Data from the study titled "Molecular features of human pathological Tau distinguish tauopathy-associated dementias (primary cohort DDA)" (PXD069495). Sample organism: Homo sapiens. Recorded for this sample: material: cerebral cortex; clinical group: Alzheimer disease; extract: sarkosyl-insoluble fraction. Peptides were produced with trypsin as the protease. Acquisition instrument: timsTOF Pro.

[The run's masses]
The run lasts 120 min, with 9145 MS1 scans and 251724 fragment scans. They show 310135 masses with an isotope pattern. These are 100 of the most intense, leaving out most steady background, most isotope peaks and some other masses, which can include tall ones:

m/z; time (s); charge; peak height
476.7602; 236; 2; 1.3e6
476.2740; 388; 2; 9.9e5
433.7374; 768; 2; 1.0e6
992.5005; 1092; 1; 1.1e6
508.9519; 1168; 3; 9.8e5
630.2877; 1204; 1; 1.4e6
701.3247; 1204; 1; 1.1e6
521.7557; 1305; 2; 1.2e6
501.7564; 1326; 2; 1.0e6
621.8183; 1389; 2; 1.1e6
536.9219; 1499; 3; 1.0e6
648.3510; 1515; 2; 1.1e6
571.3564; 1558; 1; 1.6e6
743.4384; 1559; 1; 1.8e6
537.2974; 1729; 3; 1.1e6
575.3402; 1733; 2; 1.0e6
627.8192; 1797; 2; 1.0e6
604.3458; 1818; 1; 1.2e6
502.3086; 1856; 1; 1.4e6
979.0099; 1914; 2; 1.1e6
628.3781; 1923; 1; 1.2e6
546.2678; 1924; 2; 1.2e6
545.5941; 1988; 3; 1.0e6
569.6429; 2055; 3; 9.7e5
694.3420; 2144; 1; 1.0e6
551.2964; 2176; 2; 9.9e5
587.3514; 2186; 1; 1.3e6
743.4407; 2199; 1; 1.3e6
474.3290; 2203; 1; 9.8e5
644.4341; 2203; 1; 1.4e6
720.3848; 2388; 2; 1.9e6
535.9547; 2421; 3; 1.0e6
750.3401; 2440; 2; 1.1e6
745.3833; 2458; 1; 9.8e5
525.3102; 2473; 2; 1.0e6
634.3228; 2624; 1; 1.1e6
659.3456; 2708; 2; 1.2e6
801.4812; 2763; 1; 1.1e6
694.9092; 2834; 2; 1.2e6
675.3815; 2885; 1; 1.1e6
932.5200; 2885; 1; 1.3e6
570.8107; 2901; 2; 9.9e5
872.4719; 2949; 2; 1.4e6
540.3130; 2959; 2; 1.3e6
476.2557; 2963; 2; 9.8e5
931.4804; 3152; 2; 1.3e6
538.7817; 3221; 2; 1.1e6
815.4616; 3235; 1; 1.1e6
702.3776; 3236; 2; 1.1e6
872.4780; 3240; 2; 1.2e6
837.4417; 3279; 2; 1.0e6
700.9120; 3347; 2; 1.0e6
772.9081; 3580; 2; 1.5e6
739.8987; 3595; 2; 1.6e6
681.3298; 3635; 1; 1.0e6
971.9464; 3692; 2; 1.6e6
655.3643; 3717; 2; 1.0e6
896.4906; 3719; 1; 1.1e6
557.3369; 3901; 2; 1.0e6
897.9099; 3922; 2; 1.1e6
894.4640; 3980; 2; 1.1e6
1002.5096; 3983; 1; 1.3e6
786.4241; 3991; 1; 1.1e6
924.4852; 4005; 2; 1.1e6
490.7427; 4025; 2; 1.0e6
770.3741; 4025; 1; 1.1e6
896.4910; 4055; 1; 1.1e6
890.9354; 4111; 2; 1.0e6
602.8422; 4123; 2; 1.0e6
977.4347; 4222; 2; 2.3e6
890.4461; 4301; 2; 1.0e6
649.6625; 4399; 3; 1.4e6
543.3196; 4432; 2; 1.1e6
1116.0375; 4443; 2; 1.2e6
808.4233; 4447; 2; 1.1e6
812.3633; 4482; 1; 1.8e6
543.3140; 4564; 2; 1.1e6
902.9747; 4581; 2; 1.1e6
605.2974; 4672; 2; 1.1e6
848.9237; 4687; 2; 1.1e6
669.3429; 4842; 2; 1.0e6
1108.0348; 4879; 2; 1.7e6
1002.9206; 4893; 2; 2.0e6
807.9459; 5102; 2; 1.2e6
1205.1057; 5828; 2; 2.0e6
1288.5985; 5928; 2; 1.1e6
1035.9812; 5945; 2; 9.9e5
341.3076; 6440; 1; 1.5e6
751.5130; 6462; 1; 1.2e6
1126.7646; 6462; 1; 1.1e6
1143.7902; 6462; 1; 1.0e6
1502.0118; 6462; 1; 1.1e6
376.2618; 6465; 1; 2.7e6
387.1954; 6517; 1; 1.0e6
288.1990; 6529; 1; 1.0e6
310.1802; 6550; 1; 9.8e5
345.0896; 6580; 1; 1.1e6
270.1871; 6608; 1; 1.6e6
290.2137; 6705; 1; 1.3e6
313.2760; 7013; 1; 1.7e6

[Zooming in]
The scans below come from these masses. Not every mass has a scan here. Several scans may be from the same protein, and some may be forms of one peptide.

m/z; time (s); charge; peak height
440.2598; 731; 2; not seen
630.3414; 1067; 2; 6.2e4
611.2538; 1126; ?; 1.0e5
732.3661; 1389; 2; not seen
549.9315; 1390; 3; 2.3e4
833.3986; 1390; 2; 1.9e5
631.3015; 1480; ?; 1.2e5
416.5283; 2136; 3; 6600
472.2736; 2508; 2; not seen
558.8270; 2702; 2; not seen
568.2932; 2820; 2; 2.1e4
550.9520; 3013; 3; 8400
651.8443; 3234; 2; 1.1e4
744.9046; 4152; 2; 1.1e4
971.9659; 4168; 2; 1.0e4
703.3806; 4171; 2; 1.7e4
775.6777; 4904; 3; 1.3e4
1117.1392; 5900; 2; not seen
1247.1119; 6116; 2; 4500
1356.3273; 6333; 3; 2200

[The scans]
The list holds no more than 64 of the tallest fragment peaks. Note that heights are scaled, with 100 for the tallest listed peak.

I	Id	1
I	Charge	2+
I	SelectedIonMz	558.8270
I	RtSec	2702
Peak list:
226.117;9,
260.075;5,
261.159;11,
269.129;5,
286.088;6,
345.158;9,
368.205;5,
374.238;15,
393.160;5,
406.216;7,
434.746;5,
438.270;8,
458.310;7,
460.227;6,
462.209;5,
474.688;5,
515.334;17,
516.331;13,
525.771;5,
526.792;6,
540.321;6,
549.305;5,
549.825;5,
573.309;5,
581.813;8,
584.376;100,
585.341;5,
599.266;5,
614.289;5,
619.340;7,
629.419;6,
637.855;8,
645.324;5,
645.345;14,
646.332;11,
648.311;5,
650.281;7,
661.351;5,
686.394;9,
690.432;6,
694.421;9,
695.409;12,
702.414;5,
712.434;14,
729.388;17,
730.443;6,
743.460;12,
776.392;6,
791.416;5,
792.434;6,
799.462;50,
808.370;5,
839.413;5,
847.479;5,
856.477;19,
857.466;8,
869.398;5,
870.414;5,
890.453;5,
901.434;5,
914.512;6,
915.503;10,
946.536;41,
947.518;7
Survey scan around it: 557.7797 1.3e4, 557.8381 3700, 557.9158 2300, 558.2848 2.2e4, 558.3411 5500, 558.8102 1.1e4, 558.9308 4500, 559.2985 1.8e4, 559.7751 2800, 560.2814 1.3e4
Likeliest peptide: AVFSQPIINK, firm
Peak assignments:
  584.376 y_5
  799.462 y_7
  946.536 y_8
  856.477 b_8
  374.238 y_3
  712.434 y_6
  695.409 y_6-17
  261.159 y_2
  226.117 internal QP
  438.270 internal PIIN
  549.825 precursor-18^2

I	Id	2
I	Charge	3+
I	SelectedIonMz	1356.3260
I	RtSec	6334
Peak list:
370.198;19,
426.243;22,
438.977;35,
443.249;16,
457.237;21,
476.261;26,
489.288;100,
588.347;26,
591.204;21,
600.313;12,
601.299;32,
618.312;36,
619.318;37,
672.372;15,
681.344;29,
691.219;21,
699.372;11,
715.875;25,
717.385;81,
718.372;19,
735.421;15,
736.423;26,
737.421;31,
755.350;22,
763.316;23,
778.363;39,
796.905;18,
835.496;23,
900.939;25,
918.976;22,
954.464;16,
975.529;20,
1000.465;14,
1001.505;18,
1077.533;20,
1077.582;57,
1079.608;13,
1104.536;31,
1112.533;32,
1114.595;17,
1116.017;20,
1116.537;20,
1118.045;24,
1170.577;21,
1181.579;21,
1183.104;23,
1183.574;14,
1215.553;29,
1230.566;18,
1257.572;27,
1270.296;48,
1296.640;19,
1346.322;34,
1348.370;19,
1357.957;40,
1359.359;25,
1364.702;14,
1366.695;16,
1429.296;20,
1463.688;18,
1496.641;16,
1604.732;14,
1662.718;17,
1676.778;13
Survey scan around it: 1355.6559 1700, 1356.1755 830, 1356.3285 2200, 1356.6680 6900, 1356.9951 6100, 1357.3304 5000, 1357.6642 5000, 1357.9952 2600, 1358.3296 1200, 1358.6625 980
Likeliest peptide: FVIEEVPGELMQEDLATDDVMLLDTWDQVFVWVGK, good
Peak assignments:
  489.288 y_4
  717.385 b_6
  1077.582 y_9
  618.312 b_5
  588.347 y_5
  918.976 y_15^2
  796.905 y_13^2
  443.249 internal LLDT
  735.421 y_6
  1364.702 y_11
  600.313 b_5-18
  699.372 b_6-18

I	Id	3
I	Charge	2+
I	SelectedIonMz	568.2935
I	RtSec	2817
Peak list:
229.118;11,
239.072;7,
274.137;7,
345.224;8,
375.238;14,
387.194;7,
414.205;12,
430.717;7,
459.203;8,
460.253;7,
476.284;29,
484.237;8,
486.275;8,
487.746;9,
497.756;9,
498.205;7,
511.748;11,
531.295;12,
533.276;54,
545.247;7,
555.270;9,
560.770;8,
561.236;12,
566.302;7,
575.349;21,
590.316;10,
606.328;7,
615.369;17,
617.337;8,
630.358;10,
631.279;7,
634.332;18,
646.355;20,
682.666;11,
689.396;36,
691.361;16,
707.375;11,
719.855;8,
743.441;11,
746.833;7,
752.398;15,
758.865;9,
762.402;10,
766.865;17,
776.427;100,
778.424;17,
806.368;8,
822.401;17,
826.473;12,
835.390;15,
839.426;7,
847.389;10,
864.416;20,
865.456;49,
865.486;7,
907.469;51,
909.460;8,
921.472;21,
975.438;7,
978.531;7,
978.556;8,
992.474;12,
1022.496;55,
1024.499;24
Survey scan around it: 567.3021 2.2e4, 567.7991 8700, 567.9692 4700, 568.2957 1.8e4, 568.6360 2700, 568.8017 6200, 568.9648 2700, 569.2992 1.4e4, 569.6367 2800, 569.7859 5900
Likeliest peptide: IDMSNVTLSR, firm
Peak assignments:
  776.427 y_7
  1022.496 y_9
  907.469 y_8
  689.396 y_6
  476.284 y_4
  575.349 y_5
  375.238 y_3
  561.236 b_5
  229.118 b_2
  511.748 y_9^2

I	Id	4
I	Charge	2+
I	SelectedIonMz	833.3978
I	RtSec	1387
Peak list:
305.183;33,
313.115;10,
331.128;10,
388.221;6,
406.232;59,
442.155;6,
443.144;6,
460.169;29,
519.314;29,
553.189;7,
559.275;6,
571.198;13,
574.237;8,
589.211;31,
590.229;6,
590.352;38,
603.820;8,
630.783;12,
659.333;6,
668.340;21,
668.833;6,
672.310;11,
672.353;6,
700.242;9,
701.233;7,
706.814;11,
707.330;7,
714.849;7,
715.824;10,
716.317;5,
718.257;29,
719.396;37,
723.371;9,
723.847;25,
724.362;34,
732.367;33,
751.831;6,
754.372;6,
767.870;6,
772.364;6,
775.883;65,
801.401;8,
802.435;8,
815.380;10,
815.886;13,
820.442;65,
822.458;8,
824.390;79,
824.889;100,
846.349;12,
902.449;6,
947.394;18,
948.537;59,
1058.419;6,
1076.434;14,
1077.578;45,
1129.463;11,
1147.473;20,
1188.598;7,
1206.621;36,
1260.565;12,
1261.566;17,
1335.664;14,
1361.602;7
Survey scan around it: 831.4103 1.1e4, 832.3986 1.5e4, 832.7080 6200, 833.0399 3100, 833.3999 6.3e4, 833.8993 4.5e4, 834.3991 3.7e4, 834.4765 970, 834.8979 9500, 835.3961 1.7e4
Likeliest peptide: DSQEEEKTEALTSAK, firm
Peak assignments:
  824.889 precursor-17^2
  824.390 precursor-18^2
  820.442 y_8
  775.883 y_14^2
  948.537 y_9
  406.232 y_4
  1077.578 y_10
  590.352 y_6
  719.396 y_7
  1206.621 y_11
  305.183 y_3
  732.367 y_13^2
  589.211 b_5
  718.257 b_6
  460.169 b_4
  519.314 y_5
  723.847 y_13-17^2
  668.340 y_12^2
  1147.473 b_10
  947.394 b_8
  1261.566 b_11 iso1
  1335.664 y_12
  1076.434 b_9
  571.198 b_5-18
  1260.565 b_11
  630.783 b_11^2
  846.349 b_7
  1129.463 b_10-18
  672.310 b_12-18^2
  715.824 b_13-18^2
  331.128 b_3
  313.115 b_3-18
  723.371 y_13-18^2
  700.242 b_6-18
  802.435 y_8-18
  574.237 b_10^2
  603.820 y_11^2
  1361.602 b_12
  1188.598 y_11-18
  701.233 b_6-17
  443.144 b_4-17
  1058.419 b_9-18
  442.155 b_4-18
  659.333 y_12-18^2
  388.221 y_4-18
  751.831 b_14-17^2
  716.317 b_13-17^2

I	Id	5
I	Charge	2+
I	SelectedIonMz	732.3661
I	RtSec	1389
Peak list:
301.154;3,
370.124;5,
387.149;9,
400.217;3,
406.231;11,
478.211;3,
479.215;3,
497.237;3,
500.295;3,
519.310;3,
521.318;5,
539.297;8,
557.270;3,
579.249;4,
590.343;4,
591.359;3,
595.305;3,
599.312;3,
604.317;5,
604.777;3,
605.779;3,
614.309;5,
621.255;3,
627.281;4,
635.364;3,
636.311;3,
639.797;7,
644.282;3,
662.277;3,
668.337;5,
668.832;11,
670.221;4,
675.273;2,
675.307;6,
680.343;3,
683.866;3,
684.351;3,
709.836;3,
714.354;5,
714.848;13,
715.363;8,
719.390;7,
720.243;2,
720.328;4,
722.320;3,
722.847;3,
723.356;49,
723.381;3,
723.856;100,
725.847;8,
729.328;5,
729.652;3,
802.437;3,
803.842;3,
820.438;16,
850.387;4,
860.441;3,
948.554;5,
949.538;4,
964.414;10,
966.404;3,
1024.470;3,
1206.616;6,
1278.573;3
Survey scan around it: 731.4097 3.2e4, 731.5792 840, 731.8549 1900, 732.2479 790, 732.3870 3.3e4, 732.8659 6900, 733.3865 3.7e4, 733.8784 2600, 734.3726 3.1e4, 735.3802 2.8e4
Relative to scan 4, this peptide measures about 202.06 Da lighter. Recurring here: scan 4's y_4, y_5, y_6, y_7, y_8, y_9, y_11 and y_12^2. Shifted by that mass: that scan's b_5 to 387.149 (b_3 here), b_7 to 644.282 (b_5 here).
Likeliest peptide: QEEEKTEALTSAK, firm
Peak assignments:
  723.856 precursor-17^2
  723.356 precursor-18^2
  820.438 y_8
  406.231 y_4
  387.149 b_3
  539.297 y_10^2
  719.390 y_7
  1206.616 y_11
  370.124 b_3-17
  668.337 y_12^2
  948.554 y_9
  590.343 y_6
  802.437 y_8-18
  519.310 y_5
  644.282 b_5
  595.305 y_11-17^2

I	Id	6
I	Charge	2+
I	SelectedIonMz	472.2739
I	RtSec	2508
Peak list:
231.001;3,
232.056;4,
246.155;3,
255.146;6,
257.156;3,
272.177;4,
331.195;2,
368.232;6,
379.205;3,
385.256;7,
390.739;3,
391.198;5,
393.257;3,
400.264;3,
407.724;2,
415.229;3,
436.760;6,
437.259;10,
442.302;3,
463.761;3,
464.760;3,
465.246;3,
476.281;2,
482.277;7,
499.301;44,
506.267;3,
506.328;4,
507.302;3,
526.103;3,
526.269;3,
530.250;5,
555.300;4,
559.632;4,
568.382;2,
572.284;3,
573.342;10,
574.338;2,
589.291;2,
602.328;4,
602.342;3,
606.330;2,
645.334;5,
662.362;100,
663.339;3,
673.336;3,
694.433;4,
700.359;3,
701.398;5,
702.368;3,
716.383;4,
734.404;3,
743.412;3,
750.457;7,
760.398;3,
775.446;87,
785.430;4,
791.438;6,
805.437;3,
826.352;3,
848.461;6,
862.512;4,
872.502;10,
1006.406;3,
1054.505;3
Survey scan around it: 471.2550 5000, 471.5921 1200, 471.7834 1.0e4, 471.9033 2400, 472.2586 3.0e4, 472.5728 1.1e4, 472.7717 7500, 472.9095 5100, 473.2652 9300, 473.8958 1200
Likeliest peptide: APLYNLPR, firm
Peak assignments:
  662.362 y_5
  775.446 y_6
  499.301 y_4
  872.502 y_7
  482.277 y_4-17
  385.256 y_3
  436.760 y_7^2
  368.232 y_3-17
  255.146 y_2-17
  391.198 internal LYN
  645.334 y_5-17
  272.177 y_2
  463.761 precursor-17^2

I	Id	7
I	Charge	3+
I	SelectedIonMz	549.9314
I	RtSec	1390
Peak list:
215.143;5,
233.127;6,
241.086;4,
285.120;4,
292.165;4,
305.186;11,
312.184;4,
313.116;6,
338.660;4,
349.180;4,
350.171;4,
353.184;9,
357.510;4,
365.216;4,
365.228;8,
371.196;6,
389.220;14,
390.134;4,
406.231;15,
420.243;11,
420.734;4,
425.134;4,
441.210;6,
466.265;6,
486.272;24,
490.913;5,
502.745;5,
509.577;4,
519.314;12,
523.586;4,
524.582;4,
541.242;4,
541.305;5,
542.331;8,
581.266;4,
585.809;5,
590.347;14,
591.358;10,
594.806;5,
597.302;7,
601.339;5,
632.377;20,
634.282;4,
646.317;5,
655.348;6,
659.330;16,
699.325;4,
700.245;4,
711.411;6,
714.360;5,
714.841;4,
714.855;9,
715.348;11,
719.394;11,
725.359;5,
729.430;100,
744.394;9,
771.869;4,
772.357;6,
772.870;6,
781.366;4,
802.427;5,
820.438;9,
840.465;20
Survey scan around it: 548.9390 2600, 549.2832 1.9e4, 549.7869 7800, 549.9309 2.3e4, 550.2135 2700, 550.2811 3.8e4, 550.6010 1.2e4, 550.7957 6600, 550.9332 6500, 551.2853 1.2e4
Likeliest peptide: DSQEE[Dehydrated]EKTEALTSAK, speculative / DSQEEE[Dehydrated]KTEALTSAK, speculative / DSQEEEKT[Dehydrated]EALTSAK, speculative / DSQE[Dehydrated]EEKTEALTSAK, speculative
Same sequence; the site is what is uncertain.
Peak assignments (best match):
  659.330 y_12^2
  406.231 y_4
  590.347 y_6
  519.314 y_5
  719.394 y_7
  305.186 y_3
  820.438 y_8
  466.265 y_9-17^2
  313.116 b_3-18
  802.427 y_8-18
  594.806 y_11^2
  714.360 y_13-18^2
  585.809 y_11-18^2
  700.245 b_6
  714.841 y_13-17^2

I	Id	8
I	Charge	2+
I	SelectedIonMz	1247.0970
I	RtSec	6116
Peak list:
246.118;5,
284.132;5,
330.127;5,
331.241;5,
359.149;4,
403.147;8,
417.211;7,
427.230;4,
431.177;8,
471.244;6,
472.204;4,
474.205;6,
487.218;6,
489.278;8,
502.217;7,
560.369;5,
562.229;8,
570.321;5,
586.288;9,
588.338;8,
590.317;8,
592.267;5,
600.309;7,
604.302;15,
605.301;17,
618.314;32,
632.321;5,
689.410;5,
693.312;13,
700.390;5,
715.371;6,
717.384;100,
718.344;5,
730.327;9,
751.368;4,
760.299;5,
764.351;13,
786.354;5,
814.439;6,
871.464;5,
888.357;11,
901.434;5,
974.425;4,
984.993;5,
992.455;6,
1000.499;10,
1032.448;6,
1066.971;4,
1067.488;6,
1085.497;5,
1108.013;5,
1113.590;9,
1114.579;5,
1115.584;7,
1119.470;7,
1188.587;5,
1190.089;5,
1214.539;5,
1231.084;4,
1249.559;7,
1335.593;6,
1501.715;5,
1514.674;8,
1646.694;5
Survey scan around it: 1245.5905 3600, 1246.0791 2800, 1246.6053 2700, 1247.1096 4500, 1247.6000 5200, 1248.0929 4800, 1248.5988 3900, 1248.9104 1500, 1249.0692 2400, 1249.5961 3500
Likeliest peptide: FVIEEVPGELMQEDLATDDVML, firm
Peak assignments:
  717.384 b_6
  618.314 b_5
  764.351 y_7
  693.312 y_6
  1000.499 b_9
  1113.590 b_10
  590.317 a_5
  431.177 internal TDDV
  403.147 internal ATDD
  489.278 b_4
  1249.559 y_11
  600.309 b_5-18
  471.244 internal VIEE
  992.455 y_9
  814.439 b_7
  592.267 y_5
  1501.715 b_13
  871.464 b_8

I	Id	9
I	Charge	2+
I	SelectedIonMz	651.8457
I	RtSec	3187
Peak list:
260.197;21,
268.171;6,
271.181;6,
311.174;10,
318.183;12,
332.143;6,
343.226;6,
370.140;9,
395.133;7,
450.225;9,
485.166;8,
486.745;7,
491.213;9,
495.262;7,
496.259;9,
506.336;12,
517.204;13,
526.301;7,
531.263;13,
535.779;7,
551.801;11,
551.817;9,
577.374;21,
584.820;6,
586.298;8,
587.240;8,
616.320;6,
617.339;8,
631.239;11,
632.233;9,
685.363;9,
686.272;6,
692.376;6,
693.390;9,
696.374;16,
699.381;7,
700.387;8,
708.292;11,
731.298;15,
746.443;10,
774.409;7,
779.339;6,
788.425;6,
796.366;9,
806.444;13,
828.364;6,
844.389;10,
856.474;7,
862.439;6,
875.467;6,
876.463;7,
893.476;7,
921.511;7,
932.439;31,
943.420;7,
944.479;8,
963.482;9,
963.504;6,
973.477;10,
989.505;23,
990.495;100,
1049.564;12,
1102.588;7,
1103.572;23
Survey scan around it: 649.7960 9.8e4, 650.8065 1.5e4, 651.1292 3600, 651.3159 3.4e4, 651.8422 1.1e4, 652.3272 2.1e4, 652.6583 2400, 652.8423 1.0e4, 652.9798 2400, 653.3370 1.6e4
Likeliest peptide: AGALN[Ammonia-loss]SNDAFVLK, fair
Peak assignments:
  990.495 y_9
  1103.572 y_10
  577.374 y_5
  260.197 y_2
  806.444 y_7
  506.336 y_4
  318.183 internal AFV
  708.292 b_8-18
  973.477 y_9-17
  893.476 y_8
  486.745 y_9-18^2
  616.320 y_12^2
  779.339 b_9-18
  788.425 y_7-18
  875.467 y_8-18

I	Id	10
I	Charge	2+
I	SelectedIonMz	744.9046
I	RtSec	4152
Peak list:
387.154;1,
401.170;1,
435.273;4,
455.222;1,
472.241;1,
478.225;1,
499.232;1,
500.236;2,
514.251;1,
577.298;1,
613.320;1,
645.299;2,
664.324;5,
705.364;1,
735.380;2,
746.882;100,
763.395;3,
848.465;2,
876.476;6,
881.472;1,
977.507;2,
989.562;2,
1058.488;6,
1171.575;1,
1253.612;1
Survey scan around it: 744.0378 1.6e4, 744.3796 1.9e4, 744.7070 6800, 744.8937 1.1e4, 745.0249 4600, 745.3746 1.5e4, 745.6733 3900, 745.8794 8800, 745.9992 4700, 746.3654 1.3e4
Likeliest peptide: VGDDLILVSVSSER, good / VGDDIILVSVSSER, speculative
The sequence fits with Ile and with Leu.
Peak assignments (best match):
  876.476 y_8
  664.324 y_6
  763.395 y_7
  989.562 y_9
  500.236 b_5
  472.241 a_5
  613.320 b_6
  577.298 y_5
  387.154 b_4
  478.225 y_4

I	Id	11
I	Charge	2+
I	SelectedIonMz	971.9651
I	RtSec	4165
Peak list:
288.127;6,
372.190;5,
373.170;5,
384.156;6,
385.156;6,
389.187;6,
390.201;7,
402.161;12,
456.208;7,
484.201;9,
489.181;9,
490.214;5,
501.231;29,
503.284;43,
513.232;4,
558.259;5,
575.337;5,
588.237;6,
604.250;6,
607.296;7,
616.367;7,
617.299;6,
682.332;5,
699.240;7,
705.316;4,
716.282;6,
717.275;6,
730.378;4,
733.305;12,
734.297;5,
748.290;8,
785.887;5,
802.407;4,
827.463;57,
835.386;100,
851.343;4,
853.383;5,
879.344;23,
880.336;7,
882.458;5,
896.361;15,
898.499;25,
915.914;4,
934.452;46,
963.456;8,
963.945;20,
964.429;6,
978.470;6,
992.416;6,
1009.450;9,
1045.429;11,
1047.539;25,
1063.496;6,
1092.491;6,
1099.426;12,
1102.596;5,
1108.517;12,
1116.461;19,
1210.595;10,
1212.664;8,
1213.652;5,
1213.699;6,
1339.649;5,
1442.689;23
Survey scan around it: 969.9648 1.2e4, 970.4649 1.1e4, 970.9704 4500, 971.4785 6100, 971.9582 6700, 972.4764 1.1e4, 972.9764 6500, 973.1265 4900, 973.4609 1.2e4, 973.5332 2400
Likeliest peptide: LMMNNEYIVPMTEETK, good
Peak assignments:
  835.386 y_7
  934.452 y_8
  1047.539 y_9
  879.344 b_7-17
  896.361 b_7
  733.305 b_6
  1108.517 b_9
  1210.595 y_10
  1009.450 b_8
  963.456 precursor-17^2
  607.296 y_5
  992.416 b_8-17
  716.282 b_6-17
  588.237 internal PMTEE
  604.250 b_5
  490.214 b_4
  1339.649 y_11

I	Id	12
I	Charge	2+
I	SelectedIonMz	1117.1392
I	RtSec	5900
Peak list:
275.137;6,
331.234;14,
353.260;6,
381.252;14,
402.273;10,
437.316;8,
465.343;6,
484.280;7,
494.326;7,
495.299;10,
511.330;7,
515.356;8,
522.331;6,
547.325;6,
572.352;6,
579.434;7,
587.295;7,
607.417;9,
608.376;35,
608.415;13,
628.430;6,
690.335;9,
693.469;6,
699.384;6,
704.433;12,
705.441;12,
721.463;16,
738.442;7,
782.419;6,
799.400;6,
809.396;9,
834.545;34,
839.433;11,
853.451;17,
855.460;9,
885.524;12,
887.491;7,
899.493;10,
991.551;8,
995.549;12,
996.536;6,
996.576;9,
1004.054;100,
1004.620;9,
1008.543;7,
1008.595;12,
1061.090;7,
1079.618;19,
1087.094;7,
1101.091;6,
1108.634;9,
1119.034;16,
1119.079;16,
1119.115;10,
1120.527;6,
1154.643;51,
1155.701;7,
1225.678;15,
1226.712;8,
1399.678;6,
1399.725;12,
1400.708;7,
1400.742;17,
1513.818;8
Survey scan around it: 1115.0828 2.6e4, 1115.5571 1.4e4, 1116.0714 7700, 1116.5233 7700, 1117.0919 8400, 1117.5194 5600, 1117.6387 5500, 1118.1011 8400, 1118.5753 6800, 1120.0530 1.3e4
Likeliest peptide: LLPIGLNIC[Propionamide]APGDQELIALAK, firm
Peak assignments:
  1004.054 y_19^2
  1154.643 y_11
  608.376 internal PIGLNI
  834.545 b_8
  1079.618 b_10
  721.463 b_7
  1225.678 y_12
  381.252 internal LPIG
  331.234 y_3
  885.524 y_8
  1399.725 y_13
  1008.595 b_9
  995.549 y_19-17^2
  704.433 b_7-17
  402.273 y_4
  607.417 b_6
  1108.634 precursor-17^2
  515.356 y_5
  437.316 b_4
  991.551 b_9-17
  494.326 b_5
  484.280 internal QELI
  693.469 a_7
  628.430 y_6

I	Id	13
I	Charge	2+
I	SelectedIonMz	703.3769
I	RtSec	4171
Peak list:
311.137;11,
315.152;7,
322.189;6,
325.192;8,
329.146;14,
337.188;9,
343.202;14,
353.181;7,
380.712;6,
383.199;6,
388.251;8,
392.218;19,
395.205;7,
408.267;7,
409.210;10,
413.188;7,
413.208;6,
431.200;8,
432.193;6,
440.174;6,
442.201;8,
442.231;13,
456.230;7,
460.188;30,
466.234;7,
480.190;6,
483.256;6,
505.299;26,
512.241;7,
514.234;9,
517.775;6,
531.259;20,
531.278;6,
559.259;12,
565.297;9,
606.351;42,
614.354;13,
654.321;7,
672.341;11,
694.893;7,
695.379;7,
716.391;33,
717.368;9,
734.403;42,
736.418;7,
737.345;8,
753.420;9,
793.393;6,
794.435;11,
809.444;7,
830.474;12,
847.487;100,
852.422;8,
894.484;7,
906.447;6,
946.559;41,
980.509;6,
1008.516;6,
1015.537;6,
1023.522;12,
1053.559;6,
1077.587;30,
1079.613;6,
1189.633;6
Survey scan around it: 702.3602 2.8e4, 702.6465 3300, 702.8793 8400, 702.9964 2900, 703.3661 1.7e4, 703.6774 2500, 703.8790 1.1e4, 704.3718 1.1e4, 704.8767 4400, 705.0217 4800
Likeliest peptide: GAAEMVLQTISASK, firm
Peak assignments:
  847.487 y_8
  606.351 y_6
  734.403 y_7
  946.559 y_9
  716.391 y_7-18
  1077.587 y_10
  460.188 b_5
  505.299 y_5
  531.259 a_6
  392.218 y_4
  329.146 b_4
  559.259 b_6
  830.474 y_8-17
  311.137 b_4-18
  672.341 b_7
  717.368 y_7-17
  431.200 internal AEMV
  654.321 b_7-18
  1189.633 y_11-17
  432.193 a_5

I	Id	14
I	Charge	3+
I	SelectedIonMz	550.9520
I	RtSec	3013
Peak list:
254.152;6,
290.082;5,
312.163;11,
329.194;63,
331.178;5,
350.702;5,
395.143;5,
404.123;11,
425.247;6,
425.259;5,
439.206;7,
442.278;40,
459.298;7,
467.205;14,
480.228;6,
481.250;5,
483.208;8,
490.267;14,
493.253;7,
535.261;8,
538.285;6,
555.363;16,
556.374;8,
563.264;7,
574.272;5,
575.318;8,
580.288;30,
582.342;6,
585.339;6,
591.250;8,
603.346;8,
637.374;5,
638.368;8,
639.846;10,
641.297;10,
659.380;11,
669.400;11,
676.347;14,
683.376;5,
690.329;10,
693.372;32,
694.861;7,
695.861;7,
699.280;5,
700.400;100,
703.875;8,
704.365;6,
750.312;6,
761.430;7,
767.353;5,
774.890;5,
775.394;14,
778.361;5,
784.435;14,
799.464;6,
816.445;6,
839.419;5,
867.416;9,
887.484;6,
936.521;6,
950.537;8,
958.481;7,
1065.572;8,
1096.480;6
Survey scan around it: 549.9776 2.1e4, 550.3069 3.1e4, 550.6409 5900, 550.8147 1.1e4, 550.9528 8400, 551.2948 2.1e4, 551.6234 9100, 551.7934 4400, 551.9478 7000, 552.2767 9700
Likeliest peptide: SNQHLIC[Propionamide]DNLLPGR, firm
Peak assignments:
  329.194 y_3
  442.278 y_4
  693.372 b_6
  580.288 b_5
  555.363 y_5
  467.205 b_4
  676.347 b_6-17
  784.435 y_7
  312.163 y_3-17
  404.123 internal C[Propionamide]DN
  669.400 y_6
  867.416 b_7
  483.208 b_8-17^2
  439.206 a_4
  958.481 y_8
  493.253 internal NQHL
  563.264 b_5-17
  425.247 y_4-17
  1096.480 b_9
  538.285 internal HLIC[Propionamide]
  290.082 internal C[Propionamide]D
  839.419 a_7
Probably co-isolated: NMQNVEHVPLSLDR, 3+, precursor 551.28. Ions: y_4 490.267, y_5 603.346, y_6 700.400, y_9 1065.572

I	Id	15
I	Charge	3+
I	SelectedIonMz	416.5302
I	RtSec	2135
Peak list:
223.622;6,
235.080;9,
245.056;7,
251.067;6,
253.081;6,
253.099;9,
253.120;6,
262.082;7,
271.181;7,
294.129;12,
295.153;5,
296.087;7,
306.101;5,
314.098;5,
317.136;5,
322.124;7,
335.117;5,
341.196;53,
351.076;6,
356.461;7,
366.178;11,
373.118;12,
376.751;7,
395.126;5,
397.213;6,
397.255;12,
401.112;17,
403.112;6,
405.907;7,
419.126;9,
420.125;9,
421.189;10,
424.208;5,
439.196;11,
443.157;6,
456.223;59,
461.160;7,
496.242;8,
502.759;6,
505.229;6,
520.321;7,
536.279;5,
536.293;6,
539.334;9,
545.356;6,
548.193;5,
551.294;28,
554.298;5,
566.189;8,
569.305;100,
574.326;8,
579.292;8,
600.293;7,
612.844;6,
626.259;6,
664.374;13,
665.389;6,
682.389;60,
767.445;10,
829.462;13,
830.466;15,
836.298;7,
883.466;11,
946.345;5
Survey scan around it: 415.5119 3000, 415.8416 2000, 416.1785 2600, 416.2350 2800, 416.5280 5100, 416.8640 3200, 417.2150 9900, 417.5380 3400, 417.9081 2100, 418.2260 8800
Likeliest peptide: EDC[Propionamide]FILDHGK, firm
Peak assignments:
  569.305 y_5
  682.389 y_6
  456.223 y_4
  341.196 y_3
  551.294 y_5-18
  401.112 b_3-18
  664.374 y_6-18
  829.462 y_7
  294.129 internal C[Propionamide]F-28
  439.196 y_4-17
  366.178 internal LDH
  419.126 b_3
  566.189 b_4
  322.124 internal C[Propionamide]F

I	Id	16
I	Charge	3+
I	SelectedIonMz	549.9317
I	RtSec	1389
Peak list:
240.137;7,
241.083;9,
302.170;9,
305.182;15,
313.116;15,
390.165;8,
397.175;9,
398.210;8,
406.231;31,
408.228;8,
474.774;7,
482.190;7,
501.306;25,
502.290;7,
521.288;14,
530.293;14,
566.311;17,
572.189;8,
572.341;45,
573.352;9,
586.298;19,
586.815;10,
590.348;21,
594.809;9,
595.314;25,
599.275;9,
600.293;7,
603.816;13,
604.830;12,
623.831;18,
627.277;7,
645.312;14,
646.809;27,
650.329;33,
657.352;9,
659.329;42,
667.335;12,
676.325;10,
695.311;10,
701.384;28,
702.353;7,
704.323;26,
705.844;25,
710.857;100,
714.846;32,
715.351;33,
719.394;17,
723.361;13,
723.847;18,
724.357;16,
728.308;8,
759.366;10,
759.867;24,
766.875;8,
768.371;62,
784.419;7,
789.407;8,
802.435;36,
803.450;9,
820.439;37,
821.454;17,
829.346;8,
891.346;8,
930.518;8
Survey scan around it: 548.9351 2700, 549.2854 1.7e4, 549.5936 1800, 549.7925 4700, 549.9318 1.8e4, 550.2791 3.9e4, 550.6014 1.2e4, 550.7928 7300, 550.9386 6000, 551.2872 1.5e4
Compared with scan 4, this peptide measures about 18.01 Da lighter. The peaks in common include that scan's y_3, y_4, y_6 and y_7. Moved by the same mass, divided by the ion's charge: that scan's y_8 to 802.435, y_9 to 930.518, y_11^2 to 594.809, y_12^2 to 659.329, y_13^2 to 723.361.
Likeliest peptide: DSQEEEKT[Dehydrated]EALTSAK, tentative / DSQEEE[Dehydrated]KTEALTSAK, speculative
Same sequence; the site is what is uncertain.
Peak assignments (best match):
  572.341 y_6-18
  659.329 y_12^2
  802.435 y_8
  650.329 y_12-18^2
  715.351 y_13-17^2 iso1
  714.846 y_13-17^2
  406.231 y_4
  701.384 y_7-18
  501.306 y_5-18
  590.348 y_6
  586.298 y_11-17^2
  719.394 y_7
  305.182 y_3
  313.116 b_3-18
  521.288 y_10-18^2
  530.293 y_10^2
  723.361 y_13^2
  302.170 internal LTS
  594.809 y_11^2
  572.189 b_5-17
  766.875 y_14^2
  930.518 y_9
  784.419 y_8-18
  502.290 y_5-17

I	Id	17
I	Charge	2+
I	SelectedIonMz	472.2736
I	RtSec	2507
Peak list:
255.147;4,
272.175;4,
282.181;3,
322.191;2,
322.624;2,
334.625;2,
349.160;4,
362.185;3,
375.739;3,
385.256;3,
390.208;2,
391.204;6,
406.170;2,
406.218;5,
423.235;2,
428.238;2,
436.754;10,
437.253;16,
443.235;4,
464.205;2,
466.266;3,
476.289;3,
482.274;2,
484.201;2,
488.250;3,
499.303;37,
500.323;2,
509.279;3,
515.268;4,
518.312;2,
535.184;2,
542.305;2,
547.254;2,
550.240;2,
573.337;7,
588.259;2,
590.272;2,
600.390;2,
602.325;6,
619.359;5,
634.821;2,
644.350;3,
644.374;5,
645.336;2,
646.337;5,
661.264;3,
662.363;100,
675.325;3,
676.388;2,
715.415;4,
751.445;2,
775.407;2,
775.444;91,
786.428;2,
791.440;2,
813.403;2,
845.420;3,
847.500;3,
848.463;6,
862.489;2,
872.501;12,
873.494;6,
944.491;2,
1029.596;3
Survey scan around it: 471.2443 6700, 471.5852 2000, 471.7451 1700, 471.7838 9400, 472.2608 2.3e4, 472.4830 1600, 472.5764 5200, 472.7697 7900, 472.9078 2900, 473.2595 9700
The same precursor as scan 6 and at about the same time. Recurring here: that scan's y_2, y_3, y_4, y_5, y_6, y_7 and y_7^2.
Likeliest peptide: APLYNLPR, firm
Peak assignments:
  662.363 y_5
  775.444 y_6
  499.303 y_4
  872.501 y_7
  436.754 y_7^2
  272.175 y_2
  255.147 y_2-17
  282.181 b_3
  385.256 y_3
  488.250 internal PLYN
  645.336 y_5-17
  482.274 y_4-17
  428.238 y_7-17^2

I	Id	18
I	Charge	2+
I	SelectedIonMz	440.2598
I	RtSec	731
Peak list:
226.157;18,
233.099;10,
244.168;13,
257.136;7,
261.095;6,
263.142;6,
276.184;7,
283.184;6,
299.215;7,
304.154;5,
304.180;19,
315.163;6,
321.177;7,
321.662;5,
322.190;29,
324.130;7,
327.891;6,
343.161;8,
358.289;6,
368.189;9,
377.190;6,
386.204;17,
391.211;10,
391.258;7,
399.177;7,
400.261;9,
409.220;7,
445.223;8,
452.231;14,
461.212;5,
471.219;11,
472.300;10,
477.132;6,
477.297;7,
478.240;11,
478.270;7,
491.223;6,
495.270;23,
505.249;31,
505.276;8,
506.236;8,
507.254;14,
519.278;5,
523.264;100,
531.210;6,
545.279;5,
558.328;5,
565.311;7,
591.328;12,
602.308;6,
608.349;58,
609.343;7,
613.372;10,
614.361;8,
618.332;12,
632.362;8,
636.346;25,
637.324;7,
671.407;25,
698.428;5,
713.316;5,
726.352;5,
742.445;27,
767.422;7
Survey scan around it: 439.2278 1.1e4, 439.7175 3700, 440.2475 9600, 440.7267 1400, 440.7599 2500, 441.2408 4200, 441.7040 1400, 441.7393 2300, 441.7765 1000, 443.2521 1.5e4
Likeliest peptide: HALSNLPK, firm
Peak assignments:
  523.264 b_5
  608.349 a_6
  505.249 b_5-18
  322.190 b_3
  742.445 y_7
  671.407 y_6
  636.346 b_6
  495.270 a_5
  304.180 b_3-18
  226.157 y_2-18
  386.204 internal ALSN
  244.168 y_2
  618.332 b_6-18
  391.211 b_4-18
  506.236 b_5-17
  409.220 b_4
  558.328 y_5

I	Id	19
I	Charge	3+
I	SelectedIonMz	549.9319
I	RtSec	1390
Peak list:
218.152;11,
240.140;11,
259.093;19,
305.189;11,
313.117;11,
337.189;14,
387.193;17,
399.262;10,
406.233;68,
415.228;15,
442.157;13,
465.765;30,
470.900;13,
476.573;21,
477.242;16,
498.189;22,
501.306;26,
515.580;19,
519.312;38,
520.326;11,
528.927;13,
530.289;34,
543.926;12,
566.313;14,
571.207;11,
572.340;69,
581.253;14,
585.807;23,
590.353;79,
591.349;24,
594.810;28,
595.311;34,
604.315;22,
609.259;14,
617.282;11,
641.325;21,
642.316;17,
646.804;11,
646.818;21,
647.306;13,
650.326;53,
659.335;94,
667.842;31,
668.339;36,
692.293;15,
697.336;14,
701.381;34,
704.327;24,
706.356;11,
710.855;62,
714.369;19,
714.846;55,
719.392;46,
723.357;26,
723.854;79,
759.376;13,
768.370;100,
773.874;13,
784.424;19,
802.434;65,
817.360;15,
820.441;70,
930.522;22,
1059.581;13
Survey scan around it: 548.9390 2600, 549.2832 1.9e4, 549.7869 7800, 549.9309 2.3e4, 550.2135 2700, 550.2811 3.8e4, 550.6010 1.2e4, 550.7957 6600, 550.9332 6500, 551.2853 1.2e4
Likeliest peptide: unknown

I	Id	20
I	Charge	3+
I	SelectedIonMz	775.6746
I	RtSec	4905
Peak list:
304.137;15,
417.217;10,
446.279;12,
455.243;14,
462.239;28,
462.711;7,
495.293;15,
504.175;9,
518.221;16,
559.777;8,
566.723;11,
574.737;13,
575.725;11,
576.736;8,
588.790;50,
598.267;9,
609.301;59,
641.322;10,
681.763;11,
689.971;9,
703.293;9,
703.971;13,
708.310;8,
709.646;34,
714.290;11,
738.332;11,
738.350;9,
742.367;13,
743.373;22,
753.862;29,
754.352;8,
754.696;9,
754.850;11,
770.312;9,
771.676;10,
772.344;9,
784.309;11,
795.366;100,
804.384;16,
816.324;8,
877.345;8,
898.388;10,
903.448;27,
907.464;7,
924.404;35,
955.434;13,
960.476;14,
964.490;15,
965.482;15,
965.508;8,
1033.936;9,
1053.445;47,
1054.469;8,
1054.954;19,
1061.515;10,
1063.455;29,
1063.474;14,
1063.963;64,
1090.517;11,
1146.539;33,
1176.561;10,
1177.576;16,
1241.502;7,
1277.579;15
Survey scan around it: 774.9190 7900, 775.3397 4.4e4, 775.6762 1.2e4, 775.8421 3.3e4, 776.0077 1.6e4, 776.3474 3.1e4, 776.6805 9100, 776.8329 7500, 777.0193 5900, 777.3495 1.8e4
Likeliest peptide: AQPVQVAEGSEPDGFWEALGGK plus an iron(III) ion in place of three protons (+52.911 Da), site not determined, tentative
Peak assignments:
  1063.963 y_20^2 iso1
  588.790 y_11^2
  1063.455 y_20^2
  743.373 y_7-17
  1054.954 y_20-17^2
  964.490 y_9
  1061.515 y_10-18
  1176.561 y_11
  816.324 y_15^2
  1054.469 y_20-18^2
  907.464 y_8

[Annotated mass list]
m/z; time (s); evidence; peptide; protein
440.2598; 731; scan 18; HALSNLPK; PSMD11
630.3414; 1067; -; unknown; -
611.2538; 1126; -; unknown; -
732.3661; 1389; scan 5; QEEEKTEALTSAK; GSN
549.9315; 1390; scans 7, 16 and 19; DSQEEEKT[Dehydrated]EALTSAK (uncertain); GSN, if the peptide is right
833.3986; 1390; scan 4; DSQEEEKTEALTSAK; GSN
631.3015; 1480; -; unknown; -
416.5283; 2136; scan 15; EDC[Propionamide]FILDHGK; GSN
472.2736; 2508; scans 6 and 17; APLYNLPR; RYR2 (or a close relative)
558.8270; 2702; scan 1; AVFSQPIINK; RYR2
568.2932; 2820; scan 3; IDMSNVTLSR; RYR2
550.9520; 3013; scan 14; SNQHLIC[Propionamide]DNLLPGR; RYR2
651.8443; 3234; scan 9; AGALN[Ammonia-loss]SNDAFVLK (uncertain); GSN, if the peptide is right
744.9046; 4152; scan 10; VGDDLILVSVSSER; RYR2 (or a close relative)
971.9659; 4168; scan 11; LMMNNEYIVPMTEETK; RYR2
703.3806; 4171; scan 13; GAAEMVLQTISASK; RYR2
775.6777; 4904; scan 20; AQPVQVAEGSEPDGFWEALGGK with an iron(III) ion in place of three protons (+52.911 Da); the site is not settled (only a guess); GSN, if the peptide is right
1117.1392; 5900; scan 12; LLPIGLNIC[Propionamide]APGDQELIALAK; RYR2
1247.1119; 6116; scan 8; FVIEEVPGELMQEDLATDDVML; GSN
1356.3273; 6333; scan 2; FVIEEVPGELMQEDLATDDVMLLDTWDQVFVWVGK; GSN

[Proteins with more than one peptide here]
- Scans 1, 3, 6, 10, 11, 12, 13, 14 and 17: 8 peptides of Ryanodine receptor 2 (RYR2, Q92736). These scans cover residues 177-190, 627-640, 1719-1734, 2826-2835, 3300-3309, 3473-3493, 3606-3613 and 3735-3748 of its 4967 residues. 2 of the peptides could also come from a close relative.
- Scans 2, 4, 5, 7, 8 and 15: 5 peptides of Gelsolin (GSN, P06396). These scans cover residues 329-338 and 679-728 of its 782 residues. Scans 9, 16 and 20 may belong here too.